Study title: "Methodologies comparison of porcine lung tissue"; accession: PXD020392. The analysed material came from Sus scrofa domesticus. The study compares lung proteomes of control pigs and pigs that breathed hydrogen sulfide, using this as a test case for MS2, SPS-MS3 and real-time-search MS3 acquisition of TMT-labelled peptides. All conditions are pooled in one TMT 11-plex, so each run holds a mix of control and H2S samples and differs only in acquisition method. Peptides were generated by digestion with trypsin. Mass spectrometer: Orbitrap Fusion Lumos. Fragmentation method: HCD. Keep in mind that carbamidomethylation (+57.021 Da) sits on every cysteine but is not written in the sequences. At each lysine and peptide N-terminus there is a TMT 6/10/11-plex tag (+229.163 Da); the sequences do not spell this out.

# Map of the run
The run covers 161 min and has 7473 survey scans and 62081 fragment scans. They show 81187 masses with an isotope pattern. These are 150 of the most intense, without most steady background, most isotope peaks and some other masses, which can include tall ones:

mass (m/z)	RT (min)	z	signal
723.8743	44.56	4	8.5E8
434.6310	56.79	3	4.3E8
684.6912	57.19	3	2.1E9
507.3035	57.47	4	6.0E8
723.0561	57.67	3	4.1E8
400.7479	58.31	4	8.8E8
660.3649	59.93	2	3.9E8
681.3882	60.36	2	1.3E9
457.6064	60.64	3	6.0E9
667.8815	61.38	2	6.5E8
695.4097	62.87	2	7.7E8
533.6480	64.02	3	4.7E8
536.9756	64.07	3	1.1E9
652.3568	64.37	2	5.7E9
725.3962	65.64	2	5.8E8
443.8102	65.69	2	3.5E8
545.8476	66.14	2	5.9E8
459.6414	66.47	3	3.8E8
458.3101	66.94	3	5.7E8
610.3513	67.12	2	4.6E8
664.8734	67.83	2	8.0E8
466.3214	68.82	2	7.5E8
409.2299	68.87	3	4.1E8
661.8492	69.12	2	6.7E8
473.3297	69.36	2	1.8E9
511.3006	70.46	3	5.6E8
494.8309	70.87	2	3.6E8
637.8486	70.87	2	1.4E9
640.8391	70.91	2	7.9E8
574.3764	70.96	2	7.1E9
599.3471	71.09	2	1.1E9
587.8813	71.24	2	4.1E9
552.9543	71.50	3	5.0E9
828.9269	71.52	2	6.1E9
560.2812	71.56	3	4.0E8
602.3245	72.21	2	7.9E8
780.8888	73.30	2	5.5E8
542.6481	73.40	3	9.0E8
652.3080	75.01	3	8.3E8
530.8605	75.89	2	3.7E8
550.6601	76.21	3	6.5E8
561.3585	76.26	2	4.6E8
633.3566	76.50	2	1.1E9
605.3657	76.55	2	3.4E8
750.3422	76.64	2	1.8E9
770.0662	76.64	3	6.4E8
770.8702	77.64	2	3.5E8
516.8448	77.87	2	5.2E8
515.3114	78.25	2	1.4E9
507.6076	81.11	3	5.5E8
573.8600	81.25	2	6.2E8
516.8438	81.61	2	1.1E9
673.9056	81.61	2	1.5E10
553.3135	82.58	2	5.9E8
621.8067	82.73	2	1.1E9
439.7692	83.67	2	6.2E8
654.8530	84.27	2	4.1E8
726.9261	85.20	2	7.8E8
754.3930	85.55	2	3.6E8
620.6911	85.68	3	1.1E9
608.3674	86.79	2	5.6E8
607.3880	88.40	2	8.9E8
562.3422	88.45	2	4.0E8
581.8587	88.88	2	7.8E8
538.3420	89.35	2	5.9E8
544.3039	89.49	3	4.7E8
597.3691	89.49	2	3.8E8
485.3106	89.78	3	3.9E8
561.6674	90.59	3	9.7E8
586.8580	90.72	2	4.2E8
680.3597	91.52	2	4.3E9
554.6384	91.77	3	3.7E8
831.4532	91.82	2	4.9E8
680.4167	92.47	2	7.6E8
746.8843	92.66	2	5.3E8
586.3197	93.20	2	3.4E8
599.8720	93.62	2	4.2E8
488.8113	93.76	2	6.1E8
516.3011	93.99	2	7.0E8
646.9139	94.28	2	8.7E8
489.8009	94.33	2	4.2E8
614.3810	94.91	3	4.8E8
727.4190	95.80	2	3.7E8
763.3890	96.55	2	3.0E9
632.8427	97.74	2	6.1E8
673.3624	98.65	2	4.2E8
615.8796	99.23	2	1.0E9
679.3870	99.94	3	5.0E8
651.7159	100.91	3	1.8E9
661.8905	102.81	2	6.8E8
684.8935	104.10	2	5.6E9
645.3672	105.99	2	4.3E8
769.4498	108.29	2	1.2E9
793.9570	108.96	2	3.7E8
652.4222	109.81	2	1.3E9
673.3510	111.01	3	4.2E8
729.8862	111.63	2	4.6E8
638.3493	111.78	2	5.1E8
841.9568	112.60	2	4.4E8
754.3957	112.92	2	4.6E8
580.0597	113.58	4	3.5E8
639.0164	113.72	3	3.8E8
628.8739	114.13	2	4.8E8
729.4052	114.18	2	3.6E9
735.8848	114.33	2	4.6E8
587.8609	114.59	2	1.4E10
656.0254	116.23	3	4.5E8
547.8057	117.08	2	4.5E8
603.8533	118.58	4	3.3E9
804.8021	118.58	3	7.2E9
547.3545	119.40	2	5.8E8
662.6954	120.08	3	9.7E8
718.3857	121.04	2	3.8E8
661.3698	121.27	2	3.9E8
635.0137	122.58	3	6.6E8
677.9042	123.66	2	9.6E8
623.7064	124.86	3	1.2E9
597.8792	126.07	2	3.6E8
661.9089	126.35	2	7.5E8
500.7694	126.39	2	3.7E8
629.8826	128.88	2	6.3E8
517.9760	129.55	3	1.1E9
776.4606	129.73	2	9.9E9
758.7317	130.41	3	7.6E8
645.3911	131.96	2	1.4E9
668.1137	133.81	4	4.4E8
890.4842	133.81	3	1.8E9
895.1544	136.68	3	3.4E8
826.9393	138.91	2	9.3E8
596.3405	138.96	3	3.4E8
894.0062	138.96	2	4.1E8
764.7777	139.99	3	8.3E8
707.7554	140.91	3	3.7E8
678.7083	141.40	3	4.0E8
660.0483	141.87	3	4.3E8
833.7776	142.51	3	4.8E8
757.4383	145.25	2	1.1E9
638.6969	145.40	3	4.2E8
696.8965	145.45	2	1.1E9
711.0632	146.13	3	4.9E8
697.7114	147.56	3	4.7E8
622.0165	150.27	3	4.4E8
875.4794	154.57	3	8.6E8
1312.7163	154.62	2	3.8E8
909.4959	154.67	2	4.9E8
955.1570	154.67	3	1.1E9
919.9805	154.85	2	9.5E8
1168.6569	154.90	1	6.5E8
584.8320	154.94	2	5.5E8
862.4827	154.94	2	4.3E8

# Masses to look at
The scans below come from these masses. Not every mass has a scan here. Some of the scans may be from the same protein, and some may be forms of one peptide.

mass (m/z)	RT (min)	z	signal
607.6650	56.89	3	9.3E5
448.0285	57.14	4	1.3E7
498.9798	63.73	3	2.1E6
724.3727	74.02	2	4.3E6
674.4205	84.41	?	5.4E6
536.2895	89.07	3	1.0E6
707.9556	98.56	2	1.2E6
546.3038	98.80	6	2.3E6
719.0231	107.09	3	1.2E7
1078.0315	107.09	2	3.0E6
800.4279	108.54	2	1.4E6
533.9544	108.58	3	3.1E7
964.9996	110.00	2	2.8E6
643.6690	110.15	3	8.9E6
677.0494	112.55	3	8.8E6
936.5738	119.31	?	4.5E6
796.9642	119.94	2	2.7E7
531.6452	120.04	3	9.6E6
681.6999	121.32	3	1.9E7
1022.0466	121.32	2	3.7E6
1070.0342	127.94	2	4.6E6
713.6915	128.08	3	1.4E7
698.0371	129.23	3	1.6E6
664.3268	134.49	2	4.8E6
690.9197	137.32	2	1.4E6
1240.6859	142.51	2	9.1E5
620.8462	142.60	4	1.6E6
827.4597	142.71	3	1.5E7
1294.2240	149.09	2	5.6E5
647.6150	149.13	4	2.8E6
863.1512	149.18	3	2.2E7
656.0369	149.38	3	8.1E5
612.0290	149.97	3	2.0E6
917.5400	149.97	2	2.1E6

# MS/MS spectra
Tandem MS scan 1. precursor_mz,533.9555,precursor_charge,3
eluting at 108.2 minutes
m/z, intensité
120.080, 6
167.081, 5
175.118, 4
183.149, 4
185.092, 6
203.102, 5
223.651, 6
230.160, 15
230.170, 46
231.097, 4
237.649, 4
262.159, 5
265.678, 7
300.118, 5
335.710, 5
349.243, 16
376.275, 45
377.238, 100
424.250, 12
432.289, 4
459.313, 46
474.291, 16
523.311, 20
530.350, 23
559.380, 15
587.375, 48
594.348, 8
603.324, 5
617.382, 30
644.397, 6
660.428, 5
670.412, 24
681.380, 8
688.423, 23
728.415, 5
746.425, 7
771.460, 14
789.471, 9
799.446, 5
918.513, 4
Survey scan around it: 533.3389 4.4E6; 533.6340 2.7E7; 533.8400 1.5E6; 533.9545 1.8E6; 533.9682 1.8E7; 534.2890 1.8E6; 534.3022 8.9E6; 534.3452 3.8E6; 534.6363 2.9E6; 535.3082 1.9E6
Putative peptide: GHFETPVWIER
Est. probability: 90%
Competing matches: none found
Protein: Neutral alpha-glucosidase AB (GANAB, P79403)
Assigned peaks: 120.080 = immonium F, 175.118 = y1, 230.170 = cleaved tag, 424.250 = b2, 603.324 = y4, 799.446 = y6

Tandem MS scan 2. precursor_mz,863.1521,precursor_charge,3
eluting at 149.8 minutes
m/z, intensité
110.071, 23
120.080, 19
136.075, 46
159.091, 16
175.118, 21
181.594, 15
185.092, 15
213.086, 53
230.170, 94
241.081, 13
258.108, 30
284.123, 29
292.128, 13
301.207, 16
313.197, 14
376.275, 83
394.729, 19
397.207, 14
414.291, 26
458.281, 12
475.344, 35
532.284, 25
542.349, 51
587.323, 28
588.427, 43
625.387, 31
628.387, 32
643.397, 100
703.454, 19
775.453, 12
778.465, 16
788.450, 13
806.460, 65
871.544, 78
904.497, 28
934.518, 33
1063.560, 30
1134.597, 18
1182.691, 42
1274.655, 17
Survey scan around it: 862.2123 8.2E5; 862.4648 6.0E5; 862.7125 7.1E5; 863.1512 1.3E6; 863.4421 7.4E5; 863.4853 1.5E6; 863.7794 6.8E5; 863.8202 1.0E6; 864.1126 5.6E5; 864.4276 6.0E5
Putative peptide: AIQTYQEAASLPDVPADLVK
Est. probability: 99%
Competing matches: none found
Protein: Aspartyl/asparaginyl beta-hydroxylase (ASPH, A0A8D0UPP9)
Assigned peaks: 136.075 = immonium Y, 185.092 = internal PD-CO, 213.086 = internal PD, 230.170 = cleaved tag, 258.108 = internal QE, 284.123 = internal PAD, 292.128 = internal YQ, 301.207 = b1, 376.275 = y1, 397.207 = internal PADL, 414.291 = b2, 475.344 = y2, 542.349 = b3, 588.427 = y3, 625.387 = b4-H2O, 643.397 = b4, 703.454 = y4, 778.465 = a5, 788.450 = b5-H2O, 806.460 = b5, 871.544 = y6, 934.518 = b6, 1063.560 = b7, 1134.597 = b8, 1182.691 = y9, 1274.655 = b10-H2O

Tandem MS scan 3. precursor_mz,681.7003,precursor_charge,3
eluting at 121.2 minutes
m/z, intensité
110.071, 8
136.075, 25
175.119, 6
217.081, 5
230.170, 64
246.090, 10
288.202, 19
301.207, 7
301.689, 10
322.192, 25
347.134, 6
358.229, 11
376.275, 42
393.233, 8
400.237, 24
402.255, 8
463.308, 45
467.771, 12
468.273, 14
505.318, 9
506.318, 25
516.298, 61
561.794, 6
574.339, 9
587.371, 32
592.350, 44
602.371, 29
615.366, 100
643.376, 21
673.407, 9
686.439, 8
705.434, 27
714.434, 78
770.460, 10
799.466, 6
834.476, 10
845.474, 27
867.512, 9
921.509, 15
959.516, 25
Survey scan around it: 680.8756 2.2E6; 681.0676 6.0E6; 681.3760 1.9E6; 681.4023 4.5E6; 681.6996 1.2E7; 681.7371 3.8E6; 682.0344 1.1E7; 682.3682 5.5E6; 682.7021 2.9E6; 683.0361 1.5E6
Putative peptide: ATNVVMNYSEIESK
Est. probability: 99%
Competing matches: none found
Protein: Clathrin interactor 1 isoform 1 (A0A480VT24)
Assigned peaks: 136.075 = immonium Y, 217.081 = internal SE, 230.170 = cleaved tag, 246.090 = internal MN, 301.207 = b1, 376.275 = y1, 402.255 = b2, 463.308 = y2, 516.298 = b3, 574.339 = y3-H2O, 587.371 = a4, 592.350 = y3, 615.366 = b4, 686.439 = a5, 705.434 = y4, 714.434 = b5, 834.476 = y5, 845.474 = b6, 921.509 = y6, 959.516 = b7
Looks chimeric with: YLHVGYIVPPAPEK, 3+, precursor 681.07. Ions: 505.318 = y2, 506.318 = b2, 602.371 = y3, 643.376 = b3, 673.407 = y4, 770.460 = y5, 799.466 = b5, 867.512 = y6

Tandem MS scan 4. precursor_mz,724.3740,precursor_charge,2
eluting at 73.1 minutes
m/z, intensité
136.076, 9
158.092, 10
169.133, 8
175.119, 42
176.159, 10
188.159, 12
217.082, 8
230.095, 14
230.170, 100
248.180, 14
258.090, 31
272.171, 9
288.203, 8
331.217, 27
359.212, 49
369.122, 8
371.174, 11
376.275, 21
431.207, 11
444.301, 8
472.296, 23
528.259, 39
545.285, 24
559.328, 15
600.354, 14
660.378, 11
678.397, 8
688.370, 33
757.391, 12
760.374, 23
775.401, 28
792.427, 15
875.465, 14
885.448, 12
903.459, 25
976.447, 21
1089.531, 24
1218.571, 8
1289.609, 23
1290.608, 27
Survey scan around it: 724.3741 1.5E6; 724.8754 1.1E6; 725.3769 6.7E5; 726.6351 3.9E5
Putative peptide: EISESQPCLR
Est. probability: 99%
Competing matches: none found
Protein: SP140 nuclear body protein (SP140, A0A8W4FK58)
Assigned peaks: 158.092 = y1-NH3, 175.119 = y1, 217.082 = internal SE, 230.095 = internal PC-CO, 230.170 = cleaved tag, 258.090 = internal PC, 288.203 = y2, 331.217 = a1, 359.212 = b1, 371.174 = internal PCL, 431.207 = y3-NH3, 444.301 = a2, 472.296 = b2, 528.259 = y4-NH3, 545.285 = y4, 559.328 = b3, 660.378 = a4, 688.370 = b4, 757.391 = b5-H2O, 760.374 = y6, 775.401 = b5, 875.465 = a6, 885.448 = b6-H2O, 903.459 = b6, 976.447 = y8, 1089.531 = y9

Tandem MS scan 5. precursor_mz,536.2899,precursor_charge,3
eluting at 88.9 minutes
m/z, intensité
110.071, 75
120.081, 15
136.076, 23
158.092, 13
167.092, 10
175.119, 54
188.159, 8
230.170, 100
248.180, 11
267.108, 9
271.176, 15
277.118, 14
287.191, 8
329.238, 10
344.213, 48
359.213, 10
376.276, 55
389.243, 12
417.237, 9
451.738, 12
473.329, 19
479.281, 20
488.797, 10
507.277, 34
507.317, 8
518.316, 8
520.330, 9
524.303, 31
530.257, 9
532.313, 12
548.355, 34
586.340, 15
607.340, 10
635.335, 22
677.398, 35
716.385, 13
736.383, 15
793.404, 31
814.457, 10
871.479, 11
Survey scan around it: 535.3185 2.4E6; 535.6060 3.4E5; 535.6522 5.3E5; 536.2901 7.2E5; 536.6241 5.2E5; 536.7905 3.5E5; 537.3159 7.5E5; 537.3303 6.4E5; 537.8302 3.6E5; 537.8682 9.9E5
Putative peptide: NYQTGHEFLLR
Est. probability: 99%
Competing matches: none found
Protein: Neutral alpha-glucosidase AB (GANAB, P79403)
Assigned peaks: 110.071 = immonium H, 120.081 = immonium F, 136.076 = immonium Y, 158.092 = y1-NH3, 175.119 = y1, 230.170 = cleaved tag, 267.108 = internal HE, 271.176 = y2-NH3, 277.118 = internal EF, 344.213 = b1, 479.281 = a2, 507.277 = b2, 530.257 = b7^2+, 548.355 = y4, 607.340 = a3, 635.335 = b3, 677.398 = y5, 736.383 = b4, 793.404 = b5, 814.457 = y6, 871.479 = y7

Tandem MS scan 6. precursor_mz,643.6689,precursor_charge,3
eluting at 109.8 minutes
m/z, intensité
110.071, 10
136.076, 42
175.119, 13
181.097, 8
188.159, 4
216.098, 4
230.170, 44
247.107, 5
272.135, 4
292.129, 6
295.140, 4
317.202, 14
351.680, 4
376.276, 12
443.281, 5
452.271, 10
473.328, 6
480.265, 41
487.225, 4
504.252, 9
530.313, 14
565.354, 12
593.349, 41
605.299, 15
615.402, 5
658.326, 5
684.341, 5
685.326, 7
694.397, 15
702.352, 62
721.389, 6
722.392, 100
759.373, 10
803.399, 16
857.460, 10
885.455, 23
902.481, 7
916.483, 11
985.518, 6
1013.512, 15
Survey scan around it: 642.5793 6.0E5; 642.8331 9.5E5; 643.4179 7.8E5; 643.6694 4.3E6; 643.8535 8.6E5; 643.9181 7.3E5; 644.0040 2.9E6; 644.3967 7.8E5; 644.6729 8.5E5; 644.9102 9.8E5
Putative peptide: SYIEYQLTPTNTNR
Est. probability: 99%
Competing matches: none found
Protein: Sorting nexin 9 (A0A8D1LQ44)
Assigned peaks: 136.076 = immonium Y, 175.119 = y1, 216.098 = internal TN, 230.170 = cleaved tag, 272.135 = y2-NH3, 292.129 = internal YQ, 317.202 = b1, 351.680 = y6^2+, 452.271 = a2, 480.265 = b2, 487.225 = y4-NH3, 504.252 = y4, 565.354 = a3, 593.349 = b3, 605.299 = y5, 684.341 = y6-H2O, 685.326 = y6-NH3, 694.397 = a4, 702.352 = y6, 722.392 = b4, 803.399 = y7, 857.460 = a5, 885.455 = b5, 916.483 = y8, 985.518 = a6, 1013.512 = b6

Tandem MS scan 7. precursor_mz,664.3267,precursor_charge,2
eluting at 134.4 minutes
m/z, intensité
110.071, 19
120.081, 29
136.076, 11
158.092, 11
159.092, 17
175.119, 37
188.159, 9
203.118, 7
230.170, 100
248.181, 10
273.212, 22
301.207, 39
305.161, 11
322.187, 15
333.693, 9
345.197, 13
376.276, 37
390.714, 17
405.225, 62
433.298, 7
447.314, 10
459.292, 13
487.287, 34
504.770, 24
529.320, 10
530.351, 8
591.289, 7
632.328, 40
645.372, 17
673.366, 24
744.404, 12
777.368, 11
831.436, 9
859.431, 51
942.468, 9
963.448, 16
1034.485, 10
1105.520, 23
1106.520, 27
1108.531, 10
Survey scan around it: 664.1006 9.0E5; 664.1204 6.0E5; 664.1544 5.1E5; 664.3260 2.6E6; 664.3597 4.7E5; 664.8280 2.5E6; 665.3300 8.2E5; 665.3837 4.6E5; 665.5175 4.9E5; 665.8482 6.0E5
Putative peptide: AWWADM[Oxidation]FR
Est. probability: 99%
Competing matches: none found
Protein: Neutral alpha-glucosidase AB (GANAB, P79403)
Assigned peaks: 120.081 = immonium F, 158.092 = y1-NH3, 159.092 = immonium W, 175.119 = y1, 230.170 = cleaved tag, 273.212 = a1, 301.207 = b1, 305.161 = y2-NH3, 322.187 = y2, 405.225 = y3-CH4SO, 459.292 = a2, 487.287 = b2, 591.289 = y5-CH4SO, 632.328 = prec-CH4SO^2+, 645.372 = a3, 673.366 = b3, 744.404 = b4, 777.368 = y6-CH4SO, 831.436 = a5, 859.431 = b5, 942.468 = b6-CH4SO, 963.448 = y7-CH4SO

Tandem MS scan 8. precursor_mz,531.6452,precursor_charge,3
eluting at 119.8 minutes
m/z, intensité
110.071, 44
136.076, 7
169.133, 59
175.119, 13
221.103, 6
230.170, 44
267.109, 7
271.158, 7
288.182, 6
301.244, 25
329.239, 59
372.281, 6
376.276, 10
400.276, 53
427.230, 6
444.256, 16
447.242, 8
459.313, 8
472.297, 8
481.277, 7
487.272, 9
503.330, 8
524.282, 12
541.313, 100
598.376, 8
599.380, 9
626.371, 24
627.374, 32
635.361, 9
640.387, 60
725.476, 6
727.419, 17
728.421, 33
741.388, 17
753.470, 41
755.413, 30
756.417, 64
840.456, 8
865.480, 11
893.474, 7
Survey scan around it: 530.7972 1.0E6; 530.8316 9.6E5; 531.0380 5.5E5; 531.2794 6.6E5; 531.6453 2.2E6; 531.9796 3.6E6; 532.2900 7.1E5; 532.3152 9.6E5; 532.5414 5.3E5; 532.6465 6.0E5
Putative peptide: VPDVLVAEPPTAR
Est. probability: 99%
Competing matches: none found
Protein: Neutral alpha-glucosidase AB (GANAB, P79403)
Assigned peaks: 175.119 = y1, 230.170 = cleaved tag, 271.158 = y5^2+, 301.244 = a1, 329.239 = b1, 427.230 = y4-NH3, 444.256 = y4, 524.282 = y5-NH3, 541.313 = b3, 640.387 = b4, 725.476 = a5, 741.388 = y7, 753.470 = b5, 840.456 = y8

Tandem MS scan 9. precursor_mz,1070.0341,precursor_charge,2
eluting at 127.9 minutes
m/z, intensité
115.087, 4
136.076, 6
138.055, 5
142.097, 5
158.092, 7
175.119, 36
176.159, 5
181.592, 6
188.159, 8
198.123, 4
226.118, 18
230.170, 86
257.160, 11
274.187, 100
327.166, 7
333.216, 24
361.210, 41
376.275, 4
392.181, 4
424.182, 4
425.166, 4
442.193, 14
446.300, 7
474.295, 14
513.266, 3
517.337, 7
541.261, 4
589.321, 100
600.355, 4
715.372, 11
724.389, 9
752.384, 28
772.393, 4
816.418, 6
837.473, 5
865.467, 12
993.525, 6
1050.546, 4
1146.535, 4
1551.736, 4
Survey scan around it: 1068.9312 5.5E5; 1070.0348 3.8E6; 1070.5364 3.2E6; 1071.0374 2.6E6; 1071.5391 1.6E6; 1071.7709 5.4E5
Putative peptide: MLDYLQGSGETPQTDVR
Est. probability: 99%
Competing matches: none found
Protein: Neutral alpha-glucosidase AB (GANAB, P79403)
Assigned peaks: 136.076 = immonium Y, 158.092 = y1-NH3, 175.119 = y1, 198.123 = internal PQ-CO, 226.118 = internal PQ, 230.170 = cleaved tag, 257.160 = y2-NH3, 274.187 = y2, 327.166 = internal TPQ, 333.216 = a1, 361.210 = b1, 392.181 = internal LDY, 442.193 = internal PQTD, 446.300 = a2, 474.295 = b2, 541.261 = internal PQTDV, 589.321 = b3, 715.372 = y6, 724.389 = a4, 752.384 = b4, 816.418 = y7, 837.473 = a5, 865.467 = b5, 993.525 = b6, 1050.546 = b7, 1146.535 = y11

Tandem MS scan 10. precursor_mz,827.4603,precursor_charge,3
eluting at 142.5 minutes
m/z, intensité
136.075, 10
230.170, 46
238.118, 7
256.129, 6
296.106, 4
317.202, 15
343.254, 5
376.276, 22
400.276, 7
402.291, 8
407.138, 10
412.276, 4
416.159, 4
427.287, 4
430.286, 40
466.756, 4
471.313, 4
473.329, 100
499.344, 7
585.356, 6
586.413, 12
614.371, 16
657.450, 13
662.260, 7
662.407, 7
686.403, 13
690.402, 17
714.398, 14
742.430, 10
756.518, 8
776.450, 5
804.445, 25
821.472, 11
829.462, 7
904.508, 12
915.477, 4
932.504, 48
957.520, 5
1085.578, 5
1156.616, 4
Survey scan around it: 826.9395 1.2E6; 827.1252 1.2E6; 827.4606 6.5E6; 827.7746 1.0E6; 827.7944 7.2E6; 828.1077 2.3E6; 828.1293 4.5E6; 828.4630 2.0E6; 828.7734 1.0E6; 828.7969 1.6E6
Putative peptide: SLPYNQPGTCYTLVALPK
Est. probability: 99%
Competing matches: none found
Protein: Coatomer subunit gamma (A0A8D0RMQ5)
Assigned peaks: 136.075 = immonium Y, 230.170 = cleaved tag, 238.118 = internal PGT-H2O, 256.129 = internal PGT, 317.202 = b1, 376.276 = y1, 402.291 = a2, 412.276 = b2-H2O, 416.159 = internal PGTC, 430.286 = b2, 473.329 = y2, 499.344 = a3, 586.413 = y3, 657.450 = y4, 662.407 = a4, 690.402 = b4, 756.518 = y5, 776.450 = a5, 804.445 = b5, 904.508 = a6, 915.477 = b6-NH3, 932.504 = b6

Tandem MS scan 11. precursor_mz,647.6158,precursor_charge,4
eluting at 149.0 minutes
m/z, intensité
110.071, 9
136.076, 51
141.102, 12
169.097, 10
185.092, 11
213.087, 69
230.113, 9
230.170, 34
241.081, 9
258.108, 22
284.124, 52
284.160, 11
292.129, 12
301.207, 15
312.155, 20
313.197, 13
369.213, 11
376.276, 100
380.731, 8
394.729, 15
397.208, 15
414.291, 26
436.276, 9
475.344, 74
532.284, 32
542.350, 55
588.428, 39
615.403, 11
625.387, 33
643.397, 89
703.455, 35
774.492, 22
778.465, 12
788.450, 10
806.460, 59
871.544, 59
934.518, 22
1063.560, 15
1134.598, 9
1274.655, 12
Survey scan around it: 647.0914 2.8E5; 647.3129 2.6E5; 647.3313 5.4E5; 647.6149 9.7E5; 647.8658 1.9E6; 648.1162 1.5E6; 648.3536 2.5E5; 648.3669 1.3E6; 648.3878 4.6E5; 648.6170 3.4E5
Same neutral mass as scan 2, at another charge. Recurring here: scan 2's b6, b7, b8, y1, y2, y3, y4 and y6.
Putative peptide: AIQTYQEAASLPDVPADLVK
Est. probability: 99%
Competing matches: none found
Protein: Aspartyl/asparaginyl beta-hydroxylase (ASPH, A0A8D0UPP9)
Assigned peaks: 136.076 = immonium Y, 141.102 = internal PA-CO, 169.097 = internal PA, 185.092 = internal PD-CO, 213.087 = internal PD, 230.113 = internal QT, 230.170 = cleaved tag, 258.108 = internal QE, 284.124 = internal PAD, 292.129 = internal YQ, 301.207 = b1, 312.155 = internal PDV, 369.213 = internal ASLP, 376.276 = y1, 397.208 = internal PADL, 414.291 = b2, 436.276 = y6^2+, 475.344 = y2, 542.350 = b3, 588.428 = y3, 615.403 = a4, 625.387 = b4-H2O, 643.397 = b4, 703.455 = y4, 774.492 = y5, 778.465 = a5, 788.450 = b5-H2O, 806.460 = b5, 871.544 = y6, 934.518 = b6, 1063.560 = b7, 1134.598 = b8, 1274.655 = b10-H2O

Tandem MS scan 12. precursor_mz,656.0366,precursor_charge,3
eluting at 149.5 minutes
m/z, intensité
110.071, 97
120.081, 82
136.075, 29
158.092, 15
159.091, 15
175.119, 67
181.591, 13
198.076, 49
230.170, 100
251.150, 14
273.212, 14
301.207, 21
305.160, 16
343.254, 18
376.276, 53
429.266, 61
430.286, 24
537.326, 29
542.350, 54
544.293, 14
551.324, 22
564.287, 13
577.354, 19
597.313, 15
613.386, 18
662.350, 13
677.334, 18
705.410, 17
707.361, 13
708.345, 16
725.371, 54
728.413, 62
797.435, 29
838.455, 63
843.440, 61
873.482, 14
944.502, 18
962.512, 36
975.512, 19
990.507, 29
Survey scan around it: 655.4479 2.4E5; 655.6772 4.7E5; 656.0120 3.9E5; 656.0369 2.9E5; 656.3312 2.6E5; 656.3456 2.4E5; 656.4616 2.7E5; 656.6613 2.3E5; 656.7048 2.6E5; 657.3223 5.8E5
Putative peptide: LSFQHDPETS[Dehydrated]VLILR
Est. probability: 15%
Competing matches: LSFQHDPET[Dehydrated]SVLILR (10%); LSFQHD[Dehydrated]PETSVLILR (10%)
The peaks do not settle the modification site.
Protein: Neutral alpha-glucosidase AB (GANAB, P79403), if the peptide is right
Assigned peaks under the best match: 110.071 = immonium H, 120.081 = immonium F, 158.092 = y1-NH3, 175.119 = y1, 230.170 = cleaved tag, 343.254 = b1, 430.286 = b2, 577.354 = b3, 677.334 = b10^2+, 705.410 = b4

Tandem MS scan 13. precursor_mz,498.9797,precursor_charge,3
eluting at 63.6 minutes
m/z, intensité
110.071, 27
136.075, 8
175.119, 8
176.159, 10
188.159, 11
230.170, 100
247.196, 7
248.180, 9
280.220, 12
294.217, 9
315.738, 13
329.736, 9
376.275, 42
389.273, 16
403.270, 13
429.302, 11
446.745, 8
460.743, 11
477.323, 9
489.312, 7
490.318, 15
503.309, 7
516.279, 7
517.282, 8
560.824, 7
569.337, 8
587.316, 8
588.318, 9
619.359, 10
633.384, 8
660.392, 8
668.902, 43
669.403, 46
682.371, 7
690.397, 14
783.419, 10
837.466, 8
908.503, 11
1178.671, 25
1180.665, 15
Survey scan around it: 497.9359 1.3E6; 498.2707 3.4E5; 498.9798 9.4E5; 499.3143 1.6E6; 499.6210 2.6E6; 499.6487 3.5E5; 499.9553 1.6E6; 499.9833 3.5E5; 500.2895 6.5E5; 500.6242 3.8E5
Putative peptide: KAFAENK
Est. probability: 99%
Competing matches: none found
Protein: Anterior gradient 2, protein disulphide isomerase family member (AGR2, A0A8W4FA10)
Assigned peaks: 230.170 = cleaved tag, 294.217 = b1^2+, 329.736 = b2^2+, 376.275 = y1, 403.270 = b3^2+, 490.318 = y2, 503.309 = b5^2+, 619.359 = y3, 690.397 = y4, 837.466 = y5, 908.503 = y6

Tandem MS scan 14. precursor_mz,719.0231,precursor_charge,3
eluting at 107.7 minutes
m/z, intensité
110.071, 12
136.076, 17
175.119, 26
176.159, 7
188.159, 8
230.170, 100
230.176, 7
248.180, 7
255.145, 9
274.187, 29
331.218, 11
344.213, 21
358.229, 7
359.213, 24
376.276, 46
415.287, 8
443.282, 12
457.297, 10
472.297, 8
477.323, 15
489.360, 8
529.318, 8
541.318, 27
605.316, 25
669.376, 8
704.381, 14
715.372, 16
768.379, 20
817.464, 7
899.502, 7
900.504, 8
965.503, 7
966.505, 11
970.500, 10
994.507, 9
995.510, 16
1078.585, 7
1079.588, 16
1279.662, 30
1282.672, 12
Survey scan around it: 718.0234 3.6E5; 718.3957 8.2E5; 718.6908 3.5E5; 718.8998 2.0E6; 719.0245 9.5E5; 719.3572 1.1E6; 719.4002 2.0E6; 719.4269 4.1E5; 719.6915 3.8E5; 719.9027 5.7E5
Against scan 9, the neutral mass is about 15.99 Da heavier. Recurring here: scan 9's y1, y2 and y6. Shifted by that mass: that scan's b3 to 605.316, b4 to 768.379.
Putative peptide: M[Oxidation]LDYLQGSGETPQTDVR
Est. probability: 90%
Competing matches: none found
Protein: Neutral alpha-glucosidase AB (GANAB, P79403)
Assigned peaks: 136.076 = immonium Y, 175.119 = y1, 230.170 = cleaved tag, 274.187 = y2, 541.318 = b3-CH4SO, 605.316 = b3, 704.381 = b4-CH4SO, 715.372 = y6, 768.379 = b4, 817.464 = b5-CH4SO
Looks chimeric with: ELGPSVSLYSR, 2+, precursor 718.90. Ions: 472.297 = b2, 529.318 = b3, 899.502 = b7, 965.503 = y9, 1078.585 = y10

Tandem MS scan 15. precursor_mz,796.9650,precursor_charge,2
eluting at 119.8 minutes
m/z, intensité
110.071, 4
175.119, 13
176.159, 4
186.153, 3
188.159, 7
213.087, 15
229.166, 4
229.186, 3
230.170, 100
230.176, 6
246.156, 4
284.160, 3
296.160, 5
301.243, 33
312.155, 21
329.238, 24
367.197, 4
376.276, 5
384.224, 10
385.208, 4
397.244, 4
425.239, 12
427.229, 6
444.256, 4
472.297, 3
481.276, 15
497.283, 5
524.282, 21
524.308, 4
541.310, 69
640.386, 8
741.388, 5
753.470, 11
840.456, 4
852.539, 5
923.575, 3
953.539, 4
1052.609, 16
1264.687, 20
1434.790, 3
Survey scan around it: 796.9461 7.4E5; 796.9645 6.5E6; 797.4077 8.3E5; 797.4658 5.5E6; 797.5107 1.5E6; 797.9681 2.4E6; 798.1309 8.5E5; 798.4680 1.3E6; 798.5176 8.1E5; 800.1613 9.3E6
Same neutral mass as scan 8, in a different charge state and at about the same time. The peaks in common include scan 8's b1, b4, b5, y1, y4, y7 and y8.
Putative peptide: VPDVLVAEPPTAR
Est. probability: 99%
Competing matches: none found
Protein: Neutral alpha-glucosidase AB (GANAB, P79403)
Assigned peaks: 175.119 = y1, 213.087 = internal PD, 230.170 = cleaved tag, 246.156 = y2, 296.160 = internal PPT, 301.243 = a1, 312.155 = internal PDV, 329.238 = b1, 367.197 = internal PPTA, 425.239 = internal PDVL, 427.229 = y4-NH3, 444.256 = y4, 524.282 = y5-NH3, 524.308 = internal PDVLV, 640.386 = b4, 741.388 = y7, 753.470 = b5, 840.456 = y8, 852.539 = b6, 923.575 = b7, 953.539 = y9, 1052.609 = b8, 1264.687 = y12

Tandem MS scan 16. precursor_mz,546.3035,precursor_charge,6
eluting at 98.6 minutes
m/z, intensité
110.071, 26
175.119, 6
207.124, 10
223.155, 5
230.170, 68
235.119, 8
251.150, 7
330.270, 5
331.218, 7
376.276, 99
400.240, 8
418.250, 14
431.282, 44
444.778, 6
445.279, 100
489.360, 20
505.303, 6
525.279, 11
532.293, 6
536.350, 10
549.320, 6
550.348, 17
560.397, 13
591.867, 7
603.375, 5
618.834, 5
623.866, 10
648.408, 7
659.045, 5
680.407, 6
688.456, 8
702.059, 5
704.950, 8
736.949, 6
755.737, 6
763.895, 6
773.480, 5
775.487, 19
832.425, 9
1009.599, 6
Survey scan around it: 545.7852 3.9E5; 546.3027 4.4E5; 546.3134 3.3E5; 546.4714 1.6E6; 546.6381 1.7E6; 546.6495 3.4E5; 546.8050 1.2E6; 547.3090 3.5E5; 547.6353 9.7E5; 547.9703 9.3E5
Putative peptide: TSNKPLM[Oxidation]IIHHLDECPHSQALK
Est. probability: 99%
Competing matches: none found
Protein: Anterior gradient 2, protein disulphide isomerase family member (AGR2, A0A8W4FA10)
Assigned peaks: 110.071 = immonium H, 207.124 = internal PH-CO, 223.155 = internal IH-CO, 230.170 = cleaved tag, 235.119 = internal PH, 251.150 = internal IH, 331.218 = b1, 376.276 = y1, 400.240 = b2-H2O, 418.250 = b2, 445.279 = b4^2+, 489.360 = y2, 505.303 = y7^2+, 532.293 = b3, 550.348 = b6^2+, 560.397 = y3, 623.866 = b7^2+, 659.045 = b13^3+, 680.407 = b8^2+, 688.456 = y4, 702.059 = b14^3+, 736.949 = b9^2+, 763.895 = y11^2+, 775.487 = y5, 832.425 = y12^2+, 1009.599 = y7

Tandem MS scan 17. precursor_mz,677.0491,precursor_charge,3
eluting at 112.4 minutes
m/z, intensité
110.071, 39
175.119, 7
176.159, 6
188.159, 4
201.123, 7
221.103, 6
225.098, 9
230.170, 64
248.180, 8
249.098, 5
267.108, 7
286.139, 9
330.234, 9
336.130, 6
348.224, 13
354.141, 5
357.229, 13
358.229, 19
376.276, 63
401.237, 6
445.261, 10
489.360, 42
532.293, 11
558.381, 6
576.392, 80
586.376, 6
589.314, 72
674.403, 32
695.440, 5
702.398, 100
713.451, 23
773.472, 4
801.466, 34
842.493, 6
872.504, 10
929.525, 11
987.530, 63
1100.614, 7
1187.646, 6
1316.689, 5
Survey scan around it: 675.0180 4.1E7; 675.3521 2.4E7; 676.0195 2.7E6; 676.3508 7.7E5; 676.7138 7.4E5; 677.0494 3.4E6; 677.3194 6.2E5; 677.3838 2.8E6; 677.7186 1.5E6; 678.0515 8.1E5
Putative peptide: QSSGIVADLSEHSLK
Est. probability: 99%
Competing matches: none found
Protein: Protein phosphatase 1 regulatory subunit 7 (A0A4X1T0A4)
Assigned peaks: 110.071 = immonium H, 201.123 = internal LS, 225.098 = internal HS, 230.170 = cleaved tag, 249.098 = internal EH-H2O, 267.108 = internal EH, 286.139 = internal VAD, 330.234 = a1, 336.130 = internal SEH-H2O, 348.224 = y4-H2O^2+, 354.141 = internal SEH, 357.229 = y4^2+, 358.229 = b1, 376.276 = y1, 445.261 = b2, 489.360 = y2, 532.293 = b3, 558.381 = y3-H2O, 576.392 = y3, 589.314 = b4, 674.403 = a5, 695.440 = y4-H2O, 702.398 = b5, 713.451 = y4, 773.472 = a6, 801.466 = b6, 842.493 = y5, 872.504 = b7, 929.525 = y6, 987.530 = b8, 1100.614 = b9, 1187.646 = b10, 1316.689 = b11

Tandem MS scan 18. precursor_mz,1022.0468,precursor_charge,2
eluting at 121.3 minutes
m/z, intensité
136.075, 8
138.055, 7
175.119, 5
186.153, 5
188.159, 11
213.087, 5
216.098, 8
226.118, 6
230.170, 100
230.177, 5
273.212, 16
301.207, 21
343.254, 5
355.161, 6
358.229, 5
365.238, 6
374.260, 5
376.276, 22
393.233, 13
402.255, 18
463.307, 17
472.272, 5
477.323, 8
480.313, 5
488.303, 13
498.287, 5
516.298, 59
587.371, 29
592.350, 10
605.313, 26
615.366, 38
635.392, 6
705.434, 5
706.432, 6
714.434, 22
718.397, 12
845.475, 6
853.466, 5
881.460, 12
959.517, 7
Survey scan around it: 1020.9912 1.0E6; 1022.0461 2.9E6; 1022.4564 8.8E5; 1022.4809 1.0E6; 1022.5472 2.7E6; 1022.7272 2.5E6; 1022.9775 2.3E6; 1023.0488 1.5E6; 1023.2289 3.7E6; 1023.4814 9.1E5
The same neutral mass as scan 3, at another charge and at about the same time. Shared peaks include that scan's b4, b5, b6, b7, y1, y2, y3 and y4.
Putative peptide: ATNVVMNYSEIESK
Est. probability: 99%
Competing matches: none found
Protein: Clathrin interactor 1 isoform 1 (A0A480VT24)
Assigned peaks: 136.075 = immonium Y, 216.098 = internal TN, 230.170 = cleaved tag, 273.212 = a1, 301.207 = b1, 374.260 = a2, 376.276 = y1, 402.255 = b2, 463.307 = y2, 488.303 = a3, 498.287 = b3-H2O, 516.298 = b3, 587.371 = a4, 592.350 = y3, 615.366 = b4, 705.434 = y4, 714.434 = b5, 845.475 = b6, 959.517 = b7

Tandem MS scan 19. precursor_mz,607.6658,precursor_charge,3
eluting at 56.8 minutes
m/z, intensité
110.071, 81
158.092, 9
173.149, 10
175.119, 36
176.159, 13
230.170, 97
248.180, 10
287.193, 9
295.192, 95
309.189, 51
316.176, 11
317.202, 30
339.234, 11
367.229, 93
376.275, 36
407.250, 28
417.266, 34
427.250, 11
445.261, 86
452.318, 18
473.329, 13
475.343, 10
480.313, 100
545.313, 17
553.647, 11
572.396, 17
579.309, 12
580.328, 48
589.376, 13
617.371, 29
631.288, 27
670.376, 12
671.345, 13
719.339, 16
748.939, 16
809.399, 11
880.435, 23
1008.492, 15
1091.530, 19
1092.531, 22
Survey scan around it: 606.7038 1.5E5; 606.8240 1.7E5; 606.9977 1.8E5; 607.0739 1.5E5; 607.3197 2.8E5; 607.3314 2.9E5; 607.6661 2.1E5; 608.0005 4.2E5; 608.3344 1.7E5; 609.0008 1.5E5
Putative peptide: HIHIT[Dehydrated]QATETTTTR
Est. probability: 90%
Competing matches: none found
Protein: Clathrin interactor 1 isoform 1 (A0A480VT24)
Assigned peaks: 110.071 = immonium H, 158.092 = y1-NH3, 175.119 = y1, 230.170 = cleaved tag, 309.189 = b3^2+, 339.234 = a1, 367.229 = b1, 407.250 = b5^2+, 452.318 = a2, 480.313 = b2, 579.309 = y5, 589.376 = a3, 617.371 = b3, 671.345 = y12^2+, 809.399 = y7, 880.435 = y8, 1008.492 = y9, 1091.530 = y10, 1092.531 = y10 iso1

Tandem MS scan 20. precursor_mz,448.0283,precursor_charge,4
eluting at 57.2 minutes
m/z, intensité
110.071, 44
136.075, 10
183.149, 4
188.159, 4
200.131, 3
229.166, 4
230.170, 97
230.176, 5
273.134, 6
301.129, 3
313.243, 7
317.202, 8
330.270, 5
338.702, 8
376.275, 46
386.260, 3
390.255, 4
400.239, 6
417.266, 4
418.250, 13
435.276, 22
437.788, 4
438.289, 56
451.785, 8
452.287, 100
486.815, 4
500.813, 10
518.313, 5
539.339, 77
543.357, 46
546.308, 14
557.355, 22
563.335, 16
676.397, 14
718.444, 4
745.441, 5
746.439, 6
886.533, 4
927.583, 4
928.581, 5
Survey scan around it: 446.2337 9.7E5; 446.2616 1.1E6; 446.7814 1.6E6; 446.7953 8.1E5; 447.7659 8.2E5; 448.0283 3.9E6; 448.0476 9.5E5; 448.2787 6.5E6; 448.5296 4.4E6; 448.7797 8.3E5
Putative peptide: STQKPLHYK
Est. probability: 99%
Competing matches: none found
Protein: peptidylprolyl isomerase (PPIG, A0A8D0P721)
Assigned peaks: 110.071 = immonium H, 136.075 = immonium Y, 230.170 = cleaved tag, 273.134 = internal HY-CO, 301.129 = internal HY, 317.202 = b1, 338.702 = y3^2+, 376.275 = y1, 390.255 = a2, 400.239 = b2-H2O, 418.250 = b2, 452.287 = b4^2+, 500.813 = b5^2+, 518.313 = a3, 539.339 = y2, 546.308 = b3, 557.355 = b6^2+, 676.397 = y3, 886.533 = y5

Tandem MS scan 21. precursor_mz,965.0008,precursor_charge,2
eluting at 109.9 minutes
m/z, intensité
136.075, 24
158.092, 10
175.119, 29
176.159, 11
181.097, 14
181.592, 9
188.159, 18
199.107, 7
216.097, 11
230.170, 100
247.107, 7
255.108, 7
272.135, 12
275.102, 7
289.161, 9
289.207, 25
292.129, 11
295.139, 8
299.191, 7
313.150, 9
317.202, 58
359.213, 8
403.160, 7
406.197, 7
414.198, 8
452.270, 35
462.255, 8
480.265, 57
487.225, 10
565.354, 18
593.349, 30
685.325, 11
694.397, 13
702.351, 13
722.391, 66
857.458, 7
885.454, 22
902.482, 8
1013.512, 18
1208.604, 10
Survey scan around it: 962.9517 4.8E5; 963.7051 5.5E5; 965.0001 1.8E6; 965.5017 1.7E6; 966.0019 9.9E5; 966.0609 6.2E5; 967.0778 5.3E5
Same neutral mass as scan 6, at another charge and at about the same time. Shared peaks include scan 6's b1, b2, b3, b4, b5, b6, y1 and y6.
Putative peptide: SYIEYQLTPTNTNR
Est. probability: 99%
Competing matches: none found
Protein: Sorting nexin 9 (A0A8D1LQ44)
Assigned peaks: 136.075 = immonium Y, 158.092 = y1-NH3, 175.119 = y1, 181.097 = internal TP-H2O, 199.107 = internal TP, 216.097 = internal TN, 230.170 = cleaved tag, 272.135 = y2-NH3, 289.161 = y2, 289.207 = a1, 292.129 = internal YQ, 295.139 = internal PTN-H2O, 313.150 = internal PTN, 317.202 = b1, 406.197 = internal YIE, 414.198 = internal TPTN, 452.270 = a2, 462.255 = b2-H2O, 480.265 = b2, 487.225 = y4-NH3, 565.354 = a3, 593.349 = b3, 685.325 = y6-NH3, 694.397 = a4, 702.351 = y6, 722.391 = b4, 857.458 = a5, 885.454 = b5, 1013.512 = b6

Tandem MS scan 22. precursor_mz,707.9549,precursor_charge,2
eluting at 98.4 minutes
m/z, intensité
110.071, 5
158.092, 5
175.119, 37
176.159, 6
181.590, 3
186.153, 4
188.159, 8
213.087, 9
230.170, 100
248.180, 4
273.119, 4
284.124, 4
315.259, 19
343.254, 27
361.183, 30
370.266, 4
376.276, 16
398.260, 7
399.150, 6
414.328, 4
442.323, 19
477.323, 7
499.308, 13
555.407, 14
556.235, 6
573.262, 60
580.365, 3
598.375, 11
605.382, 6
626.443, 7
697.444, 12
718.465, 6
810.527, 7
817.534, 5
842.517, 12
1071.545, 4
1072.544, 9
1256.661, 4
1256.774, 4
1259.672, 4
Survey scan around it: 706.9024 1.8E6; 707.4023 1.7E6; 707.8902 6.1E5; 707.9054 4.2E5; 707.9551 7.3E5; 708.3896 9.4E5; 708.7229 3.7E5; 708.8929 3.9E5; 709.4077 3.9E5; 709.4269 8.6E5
Putative peptide: PATVVLQTK
Est. probability: 99%
Competing matches: none found
Protein: Neutral alpha-glucosidase AB (GANAB, P79403)
Assigned peaks: 230.170 = cleaved tag, 370.266 = a2, 376.276 = y1, 398.260 = b2, 477.323 = y2, 499.308 = b3, 580.365 = b4-H2O, 598.375 = b4, 605.382 = y3, 697.444 = b5, 718.465 = y4, 810.527 = b6, 817.534 = y5

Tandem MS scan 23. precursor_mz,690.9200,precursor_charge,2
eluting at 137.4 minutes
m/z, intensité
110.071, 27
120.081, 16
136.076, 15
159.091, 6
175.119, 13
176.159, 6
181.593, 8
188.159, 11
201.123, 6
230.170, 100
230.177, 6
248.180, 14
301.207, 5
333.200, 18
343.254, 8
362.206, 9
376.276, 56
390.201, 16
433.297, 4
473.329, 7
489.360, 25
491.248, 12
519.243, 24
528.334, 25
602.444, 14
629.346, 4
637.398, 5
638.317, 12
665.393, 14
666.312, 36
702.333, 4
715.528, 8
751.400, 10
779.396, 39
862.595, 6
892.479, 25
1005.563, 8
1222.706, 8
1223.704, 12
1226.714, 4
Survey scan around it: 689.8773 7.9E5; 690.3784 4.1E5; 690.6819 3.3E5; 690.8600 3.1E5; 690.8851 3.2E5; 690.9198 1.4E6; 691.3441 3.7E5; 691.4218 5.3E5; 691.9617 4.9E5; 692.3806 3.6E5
Putative peptide: CEFLLLK
Est. probability: 99%
Competing matches: none found
Protein: SP140 nuclear body protein (SP140, A0A8W4FK58)
Assigned peaks: 120.081 = immonium F, 230.170 = cleaved tag, 362.206 = a1, 376.276 = y1, 390.201 = b1, 489.360 = y2, 491.248 = a2, 519.243 = b2, 602.444 = y3, 638.317 = a3, 666.312 = b3, 715.528 = y4, 751.400 = a4, 779.396 = b4, 862.595 = y5, 892.479 = b5, 1005.563 = b6

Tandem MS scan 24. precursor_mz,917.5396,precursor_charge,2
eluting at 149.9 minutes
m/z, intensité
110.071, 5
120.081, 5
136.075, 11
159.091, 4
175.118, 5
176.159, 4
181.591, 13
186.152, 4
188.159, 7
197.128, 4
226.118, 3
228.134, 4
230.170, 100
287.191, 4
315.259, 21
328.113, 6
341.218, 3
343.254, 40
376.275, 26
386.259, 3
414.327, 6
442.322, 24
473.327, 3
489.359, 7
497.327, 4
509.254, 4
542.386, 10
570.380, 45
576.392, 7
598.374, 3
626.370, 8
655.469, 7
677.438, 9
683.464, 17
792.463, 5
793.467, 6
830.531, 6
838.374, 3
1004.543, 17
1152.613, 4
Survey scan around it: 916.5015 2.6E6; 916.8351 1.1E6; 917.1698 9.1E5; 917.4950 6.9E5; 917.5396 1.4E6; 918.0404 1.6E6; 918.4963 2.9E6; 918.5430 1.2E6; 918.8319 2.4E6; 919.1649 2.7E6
Putative peptide: LVQLFPDDTSLK
Est. probability: 99%
Competing matches: none found
Protein: Aspartyl/asparaginyl beta-hydroxylase (ASPH, A0A8D0UPP9)
Assigned peaks: 120.081 = immonium F, 228.134 = internal VQ, 230.170 = cleaved tag, 315.259 = a1, 328.113 = internal PDD, 341.218 = internal VQL, 343.254 = b1, 376.275 = y1, 414.327 = a2, 442.322 = b2, 489.359 = y2, 542.386 = a3, 570.380 = b3, 576.392 = y3, 655.469 = a4, 677.438 = y4, 683.464 = b4, 792.463 = y5, 830.531 = b5, 1004.543 = y7

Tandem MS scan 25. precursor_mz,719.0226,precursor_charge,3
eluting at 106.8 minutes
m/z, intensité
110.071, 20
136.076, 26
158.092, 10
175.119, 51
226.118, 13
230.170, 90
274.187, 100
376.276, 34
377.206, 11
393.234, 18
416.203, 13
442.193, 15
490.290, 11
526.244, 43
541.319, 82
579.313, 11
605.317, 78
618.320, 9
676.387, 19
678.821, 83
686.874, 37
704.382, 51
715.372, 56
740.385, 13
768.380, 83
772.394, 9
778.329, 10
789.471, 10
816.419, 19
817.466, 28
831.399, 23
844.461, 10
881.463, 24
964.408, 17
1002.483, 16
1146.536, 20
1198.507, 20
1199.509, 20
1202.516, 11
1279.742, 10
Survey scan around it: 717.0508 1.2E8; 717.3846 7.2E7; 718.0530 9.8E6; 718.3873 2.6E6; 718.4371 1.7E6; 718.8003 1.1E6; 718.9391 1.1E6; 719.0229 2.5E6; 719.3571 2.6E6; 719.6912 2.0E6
Same precursor as scan 14. Shared peaks include that scan's b3, b4, y1, y2 and y6.
Putative peptide: M[Oxidation]LDYLQGSGETPQTDVR
Est. probability: 99%
Competing matches: none found
Protein: Neutral alpha-glucosidase AB (GANAB, P79403)
Assigned peaks: 136.076 = immonium Y, 158.092 = y1-NH3, 175.119 = y1, 226.118 = internal PQ, 230.170 = cleaved tag, 274.187 = y2, 377.206 = b1, 442.193 = internal PQTD, 490.290 = b2, 541.319 = b3-CH4SO, 605.317 = b3, 618.320 = y5, 704.382 = b4-CH4SO, 715.372 = y6, 740.385 = a4, 768.380 = b4, 816.419 = y7, 817.466 = b5-CH4SO, 881.463 = b5, 1002.483 = y9, 1146.536 = y11

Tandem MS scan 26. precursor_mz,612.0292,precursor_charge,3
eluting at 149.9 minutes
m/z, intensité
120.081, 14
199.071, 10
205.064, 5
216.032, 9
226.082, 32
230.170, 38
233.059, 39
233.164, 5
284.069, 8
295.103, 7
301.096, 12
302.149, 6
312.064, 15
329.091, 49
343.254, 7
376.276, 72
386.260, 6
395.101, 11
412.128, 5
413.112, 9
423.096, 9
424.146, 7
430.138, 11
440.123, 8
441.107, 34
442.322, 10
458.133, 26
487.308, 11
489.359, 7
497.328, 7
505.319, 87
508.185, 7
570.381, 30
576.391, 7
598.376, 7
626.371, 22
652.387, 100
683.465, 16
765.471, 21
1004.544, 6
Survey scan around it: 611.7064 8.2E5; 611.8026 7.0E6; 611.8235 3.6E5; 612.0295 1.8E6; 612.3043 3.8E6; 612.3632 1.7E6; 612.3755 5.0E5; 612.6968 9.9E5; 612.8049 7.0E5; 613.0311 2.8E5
The same neutral mass as scan 24, in a different charge state and at about the same time. Recurring here: scan 24's b1, b2, b3, b4, y1, y2, y3 and y7.
Putative peptide: LVQLFPDDTSLK
Est. probability: 99%
Competing matches: none found
Protein: Aspartyl/asparaginyl beta-hydroxylase (ASPH, A0A8D0UPP9)
Assigned peaks: 120.081 = immonium F, 230.170 = cleaved tag, 343.254 = b1, 376.276 = y1, 442.322 = b2, 489.359 = y2, 570.381 = b3, 576.391 = y3, 683.465 = b4, 1004.544 = y7

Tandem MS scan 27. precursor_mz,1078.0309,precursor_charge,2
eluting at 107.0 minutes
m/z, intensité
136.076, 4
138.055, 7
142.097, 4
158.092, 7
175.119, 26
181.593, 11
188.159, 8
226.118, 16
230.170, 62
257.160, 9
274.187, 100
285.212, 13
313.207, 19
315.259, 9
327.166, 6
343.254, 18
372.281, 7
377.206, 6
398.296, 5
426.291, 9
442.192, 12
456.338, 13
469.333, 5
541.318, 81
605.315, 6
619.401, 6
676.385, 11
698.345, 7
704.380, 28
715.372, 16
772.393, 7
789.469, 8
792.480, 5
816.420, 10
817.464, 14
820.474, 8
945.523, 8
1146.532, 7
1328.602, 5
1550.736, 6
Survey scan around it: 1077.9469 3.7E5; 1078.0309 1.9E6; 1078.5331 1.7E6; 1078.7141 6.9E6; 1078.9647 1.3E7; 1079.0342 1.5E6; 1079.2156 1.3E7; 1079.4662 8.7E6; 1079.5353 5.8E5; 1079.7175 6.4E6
Same neutral mass as scan 14, in a different charge state. The peaks in common include that scan's b3, y1, y2 and y6.
Putative peptide: M[Oxidation]LDYLQGSGETPQTDVR
Est. probability: 90%
Competing matches: none found
Protein: Neutral alpha-glucosidase AB (GANAB, P79403)
Assigned peaks: 136.076 = immonium Y, 158.092 = y1-NH3, 175.119 = y1, 230.170 = cleaved tag, 257.160 = y2-NH3, 274.187 = y2, 327.166 = internal TPQ, 377.206 = b1, 426.291 = b2-CH4SO, 442.192 = internal PQTD, 541.318 = b3-CH4SO, 605.315 = b3, 698.345 = y6-NH3, 704.380 = b4-CH4SO, 715.372 = y6, 816.420 = y7, 817.464 = b5-CH4SO, 945.523 = b6-CH4SO, 1146.532 = y11, 1550.736 = y14

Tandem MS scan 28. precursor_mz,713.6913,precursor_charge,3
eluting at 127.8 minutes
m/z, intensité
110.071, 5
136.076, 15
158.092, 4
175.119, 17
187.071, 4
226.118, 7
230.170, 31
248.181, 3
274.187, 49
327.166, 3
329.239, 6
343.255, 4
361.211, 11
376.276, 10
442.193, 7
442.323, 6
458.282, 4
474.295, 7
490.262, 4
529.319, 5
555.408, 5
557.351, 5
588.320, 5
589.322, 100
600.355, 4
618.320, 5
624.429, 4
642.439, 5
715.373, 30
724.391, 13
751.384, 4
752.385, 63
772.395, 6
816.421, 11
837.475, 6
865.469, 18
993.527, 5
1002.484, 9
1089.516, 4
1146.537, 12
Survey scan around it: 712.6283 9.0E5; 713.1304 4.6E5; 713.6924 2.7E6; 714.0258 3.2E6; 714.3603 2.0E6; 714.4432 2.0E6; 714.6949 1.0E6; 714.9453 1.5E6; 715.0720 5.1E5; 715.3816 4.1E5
Same neutral mass as scan 9, in a different charge state and at about the same time. Recurring here: that scan's b4, b5, b6, y1, y2, y6, y7 and y11.
Putative peptide: MLDYLQGSGETPQTDVR
Est. probability: 99%
Competing matches: none found
Protein: Neutral alpha-glucosidase AB (GANAB, P79403)
Assigned peaks: 136.076 = immonium Y, 158.092 = y1-NH3, 175.119 = y1, 187.071 = internal GE, 226.118 = internal PQ, 230.170 = cleaved tag, 274.187 = y2, 327.166 = internal TPQ, 361.211 = b1, 442.193 = internal PQTD, 474.295 = b2, 490.262 = y4, 589.322 = b3, 618.320 = y5, 715.373 = y6, 724.391 = a4, 752.385 = b4, 816.421 = y7, 837.475 = a5, 865.469 = b5, 993.527 = b6, 1002.484 = y9, 1089.516 = y10, 1146.537 = y11

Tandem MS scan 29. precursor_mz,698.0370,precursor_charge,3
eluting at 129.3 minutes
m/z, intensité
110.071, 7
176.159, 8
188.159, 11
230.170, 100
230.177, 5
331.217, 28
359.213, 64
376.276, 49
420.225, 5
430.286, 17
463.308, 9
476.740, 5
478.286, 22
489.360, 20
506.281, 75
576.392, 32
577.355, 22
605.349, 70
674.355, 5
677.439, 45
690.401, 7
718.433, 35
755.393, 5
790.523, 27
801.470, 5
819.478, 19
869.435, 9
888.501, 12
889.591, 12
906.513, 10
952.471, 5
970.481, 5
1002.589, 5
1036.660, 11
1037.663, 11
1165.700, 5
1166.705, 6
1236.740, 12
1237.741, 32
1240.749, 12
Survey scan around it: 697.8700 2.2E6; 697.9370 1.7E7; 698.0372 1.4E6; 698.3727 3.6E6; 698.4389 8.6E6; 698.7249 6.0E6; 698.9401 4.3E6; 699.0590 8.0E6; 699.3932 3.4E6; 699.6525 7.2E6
Putative peptide: FSFSGNTLVSSSADSK
Est. probability: 90%
Competing matches: none found
Protein: Neutral alpha-glucosidase AB (GANAB, P79403)
Assigned peaks: 230.170 = cleaved tag, 376.276 = y1, 463.308 = y2, 755.393 = b5, 869.435 = b6, 952.471 = b7-H2O, 970.481 = b7

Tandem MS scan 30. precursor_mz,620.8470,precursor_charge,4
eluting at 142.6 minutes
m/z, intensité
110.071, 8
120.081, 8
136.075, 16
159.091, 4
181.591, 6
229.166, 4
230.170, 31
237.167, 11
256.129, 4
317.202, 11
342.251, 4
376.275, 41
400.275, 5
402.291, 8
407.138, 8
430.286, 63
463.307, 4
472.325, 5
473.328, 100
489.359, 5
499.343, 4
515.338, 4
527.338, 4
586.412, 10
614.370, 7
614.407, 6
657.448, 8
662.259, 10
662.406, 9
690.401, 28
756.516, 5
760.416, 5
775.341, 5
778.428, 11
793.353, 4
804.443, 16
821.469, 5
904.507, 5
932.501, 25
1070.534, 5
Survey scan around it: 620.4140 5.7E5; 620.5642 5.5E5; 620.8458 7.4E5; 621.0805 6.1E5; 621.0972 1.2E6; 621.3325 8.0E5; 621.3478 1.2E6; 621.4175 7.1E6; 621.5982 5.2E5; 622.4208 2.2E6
Same neutral mass as scan 10, in a different charge state and at about the same time. Shared peaks include scan 10's b4, b5, b6, y1, y2, y3, y4 and y5.
Putative peptide: SLPYNQPGTCYTLVALPK
Est. probability: 99%
Competing matches: none found
Protein: Coatomer subunit gamma (A0A8D0RMQ5)
Assigned peaks: 136.075 = immonium Y, 230.170 = cleaved tag, 237.167 = y2^2+, 256.129 = internal PGT, 317.202 = b1, 376.275 = y1, 402.291 = a2, 430.286 = b2, 473.328 = y2, 499.343 = a3, 527.338 = b3, 586.412 = y3, 657.448 = y4, 662.406 = a4, 690.401 = b4, 756.516 = y5, 804.443 = b5, 904.507 = a6, 932.501 = b6

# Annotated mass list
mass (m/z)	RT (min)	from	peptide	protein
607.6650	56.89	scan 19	HIHIT[Dehydrated]QATETTTTR	Clathrin interactor 1 isoform 1 (A0A480VT24)
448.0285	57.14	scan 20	STQKPLHYK	PPIG
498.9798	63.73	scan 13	KAFAENK	AGR2
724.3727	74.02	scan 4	EISESQPCLR	SP140
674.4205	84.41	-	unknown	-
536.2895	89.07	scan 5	NYQTGHEFLLR	GANAB
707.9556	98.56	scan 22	PATVVLQTK	GANAB
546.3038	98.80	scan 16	TSNKPLM[Oxidation]IIHHLDECPHSQALK	AGR2
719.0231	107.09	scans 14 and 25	M[Oxidation]LDYLQGSGETPQTDVR	GANAB
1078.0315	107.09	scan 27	M[Oxidation]LDYLQGSGETPQTDVR	GANAB
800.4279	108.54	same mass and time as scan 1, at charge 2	GHFETPVWIER	GANAB
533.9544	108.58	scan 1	GHFETPVWIER	GANAB
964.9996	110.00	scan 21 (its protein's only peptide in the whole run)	SYIEYQLTPTNTNR	Sorting nexin 9 (A0A8D1LQ44) (rests on one peptide)
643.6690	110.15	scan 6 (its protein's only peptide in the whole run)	SYIEYQLTPTNTNR	Sorting nexin 9 (A0A8D1LQ44) (rests on one peptide)
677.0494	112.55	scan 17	QSSGIVADLSEHSLK	Protein phosphatase 1 regulatory subunit 7 (A0A4X1T0A4)
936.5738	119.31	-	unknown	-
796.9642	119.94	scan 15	VPDVLVAEPPTAR	GANAB
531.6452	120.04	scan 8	VPDVLVAEPPTAR	GANAB
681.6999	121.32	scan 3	ATNVVMNYSEIESK	Clathrin interactor 1 isoform 1 (A0A480VT24)
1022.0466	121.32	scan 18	ATNVVMNYSEIESK	Clathrin interactor 1 isoform 1 (A0A480VT24)
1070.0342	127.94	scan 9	MLDYLQGSGETPQTDVR	GANAB
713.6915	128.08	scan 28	MLDYLQGSGETPQTDVR	GANAB
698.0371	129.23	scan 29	FSFSGNTLVSSSADSK	GANAB
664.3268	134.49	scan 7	AWWADM[Oxidation]FR	GANAB
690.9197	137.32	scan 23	CEFLLLK	SP140
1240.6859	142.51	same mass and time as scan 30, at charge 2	SLPYNQPGTCYTLVALPK	Coatomer subunit gamma (A0A8D0RMQ5)
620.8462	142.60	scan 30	SLPYNQPGTCYTLVALPK	Coatomer subunit gamma (A0A8D0RMQ5)
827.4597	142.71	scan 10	SLPYNQPGTCYTLVALPK	Coatomer subunit gamma (A0A8D0RMQ5)
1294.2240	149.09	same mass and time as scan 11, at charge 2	AIQTYQEAASLPDVPADLVK	ASPH
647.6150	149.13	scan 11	AIQTYQEAASLPDVPADLVK	ASPH
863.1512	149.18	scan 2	AIQTYQEAASLPDVPADLVK	ASPH
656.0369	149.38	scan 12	LSFQHDPETS[Dehydrated]VLILR (only a guess)	GANAB, if the peptide is right
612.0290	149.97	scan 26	LVQLFPDDTSLK	ASPH
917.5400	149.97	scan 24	LVQLFPDDTSLK	ASPH

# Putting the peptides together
- Scans 1, 5, 7, 8, 9, 14, 15, 22, 25, 27, 28 and 29: 7 peptides of Neutral alpha-glucosidase AB (GANAB, P79403). These scans cover residues 115-127, 338-354, 519-526, 853-863, 865-891 and 900-908 of its 944 residues. Scan 12 may belong here too.
- Scans 2, 11, 24 and 26: 2 peptides of Aspartyl/asparaginyl beta-hydroxylase (ASPH, A0A8D0UPP9). These scans cover residues 446-465 and 491-502 of its 803 residues.
- Scans 3, 18 and 19: 2 peptides of Clathrin interactor 1 isoform 1 (A0A480VT24). These scans cover residues 14-27 and 261-274 of its 643 residues.
- Scans 4 and 23: 2 peptides of SP140 nuclear body protein (SP140, A0A8W4FK58). These scans cover residues 619-628 and 645-651 of its 752 residues.
- Scans 13 and 16: 2 peptides of Anterior gradient 2, protein disulphide isomerase family member (AGR2, A0A8W4FA10). These scans cover residues 67-95 of its 213 residues.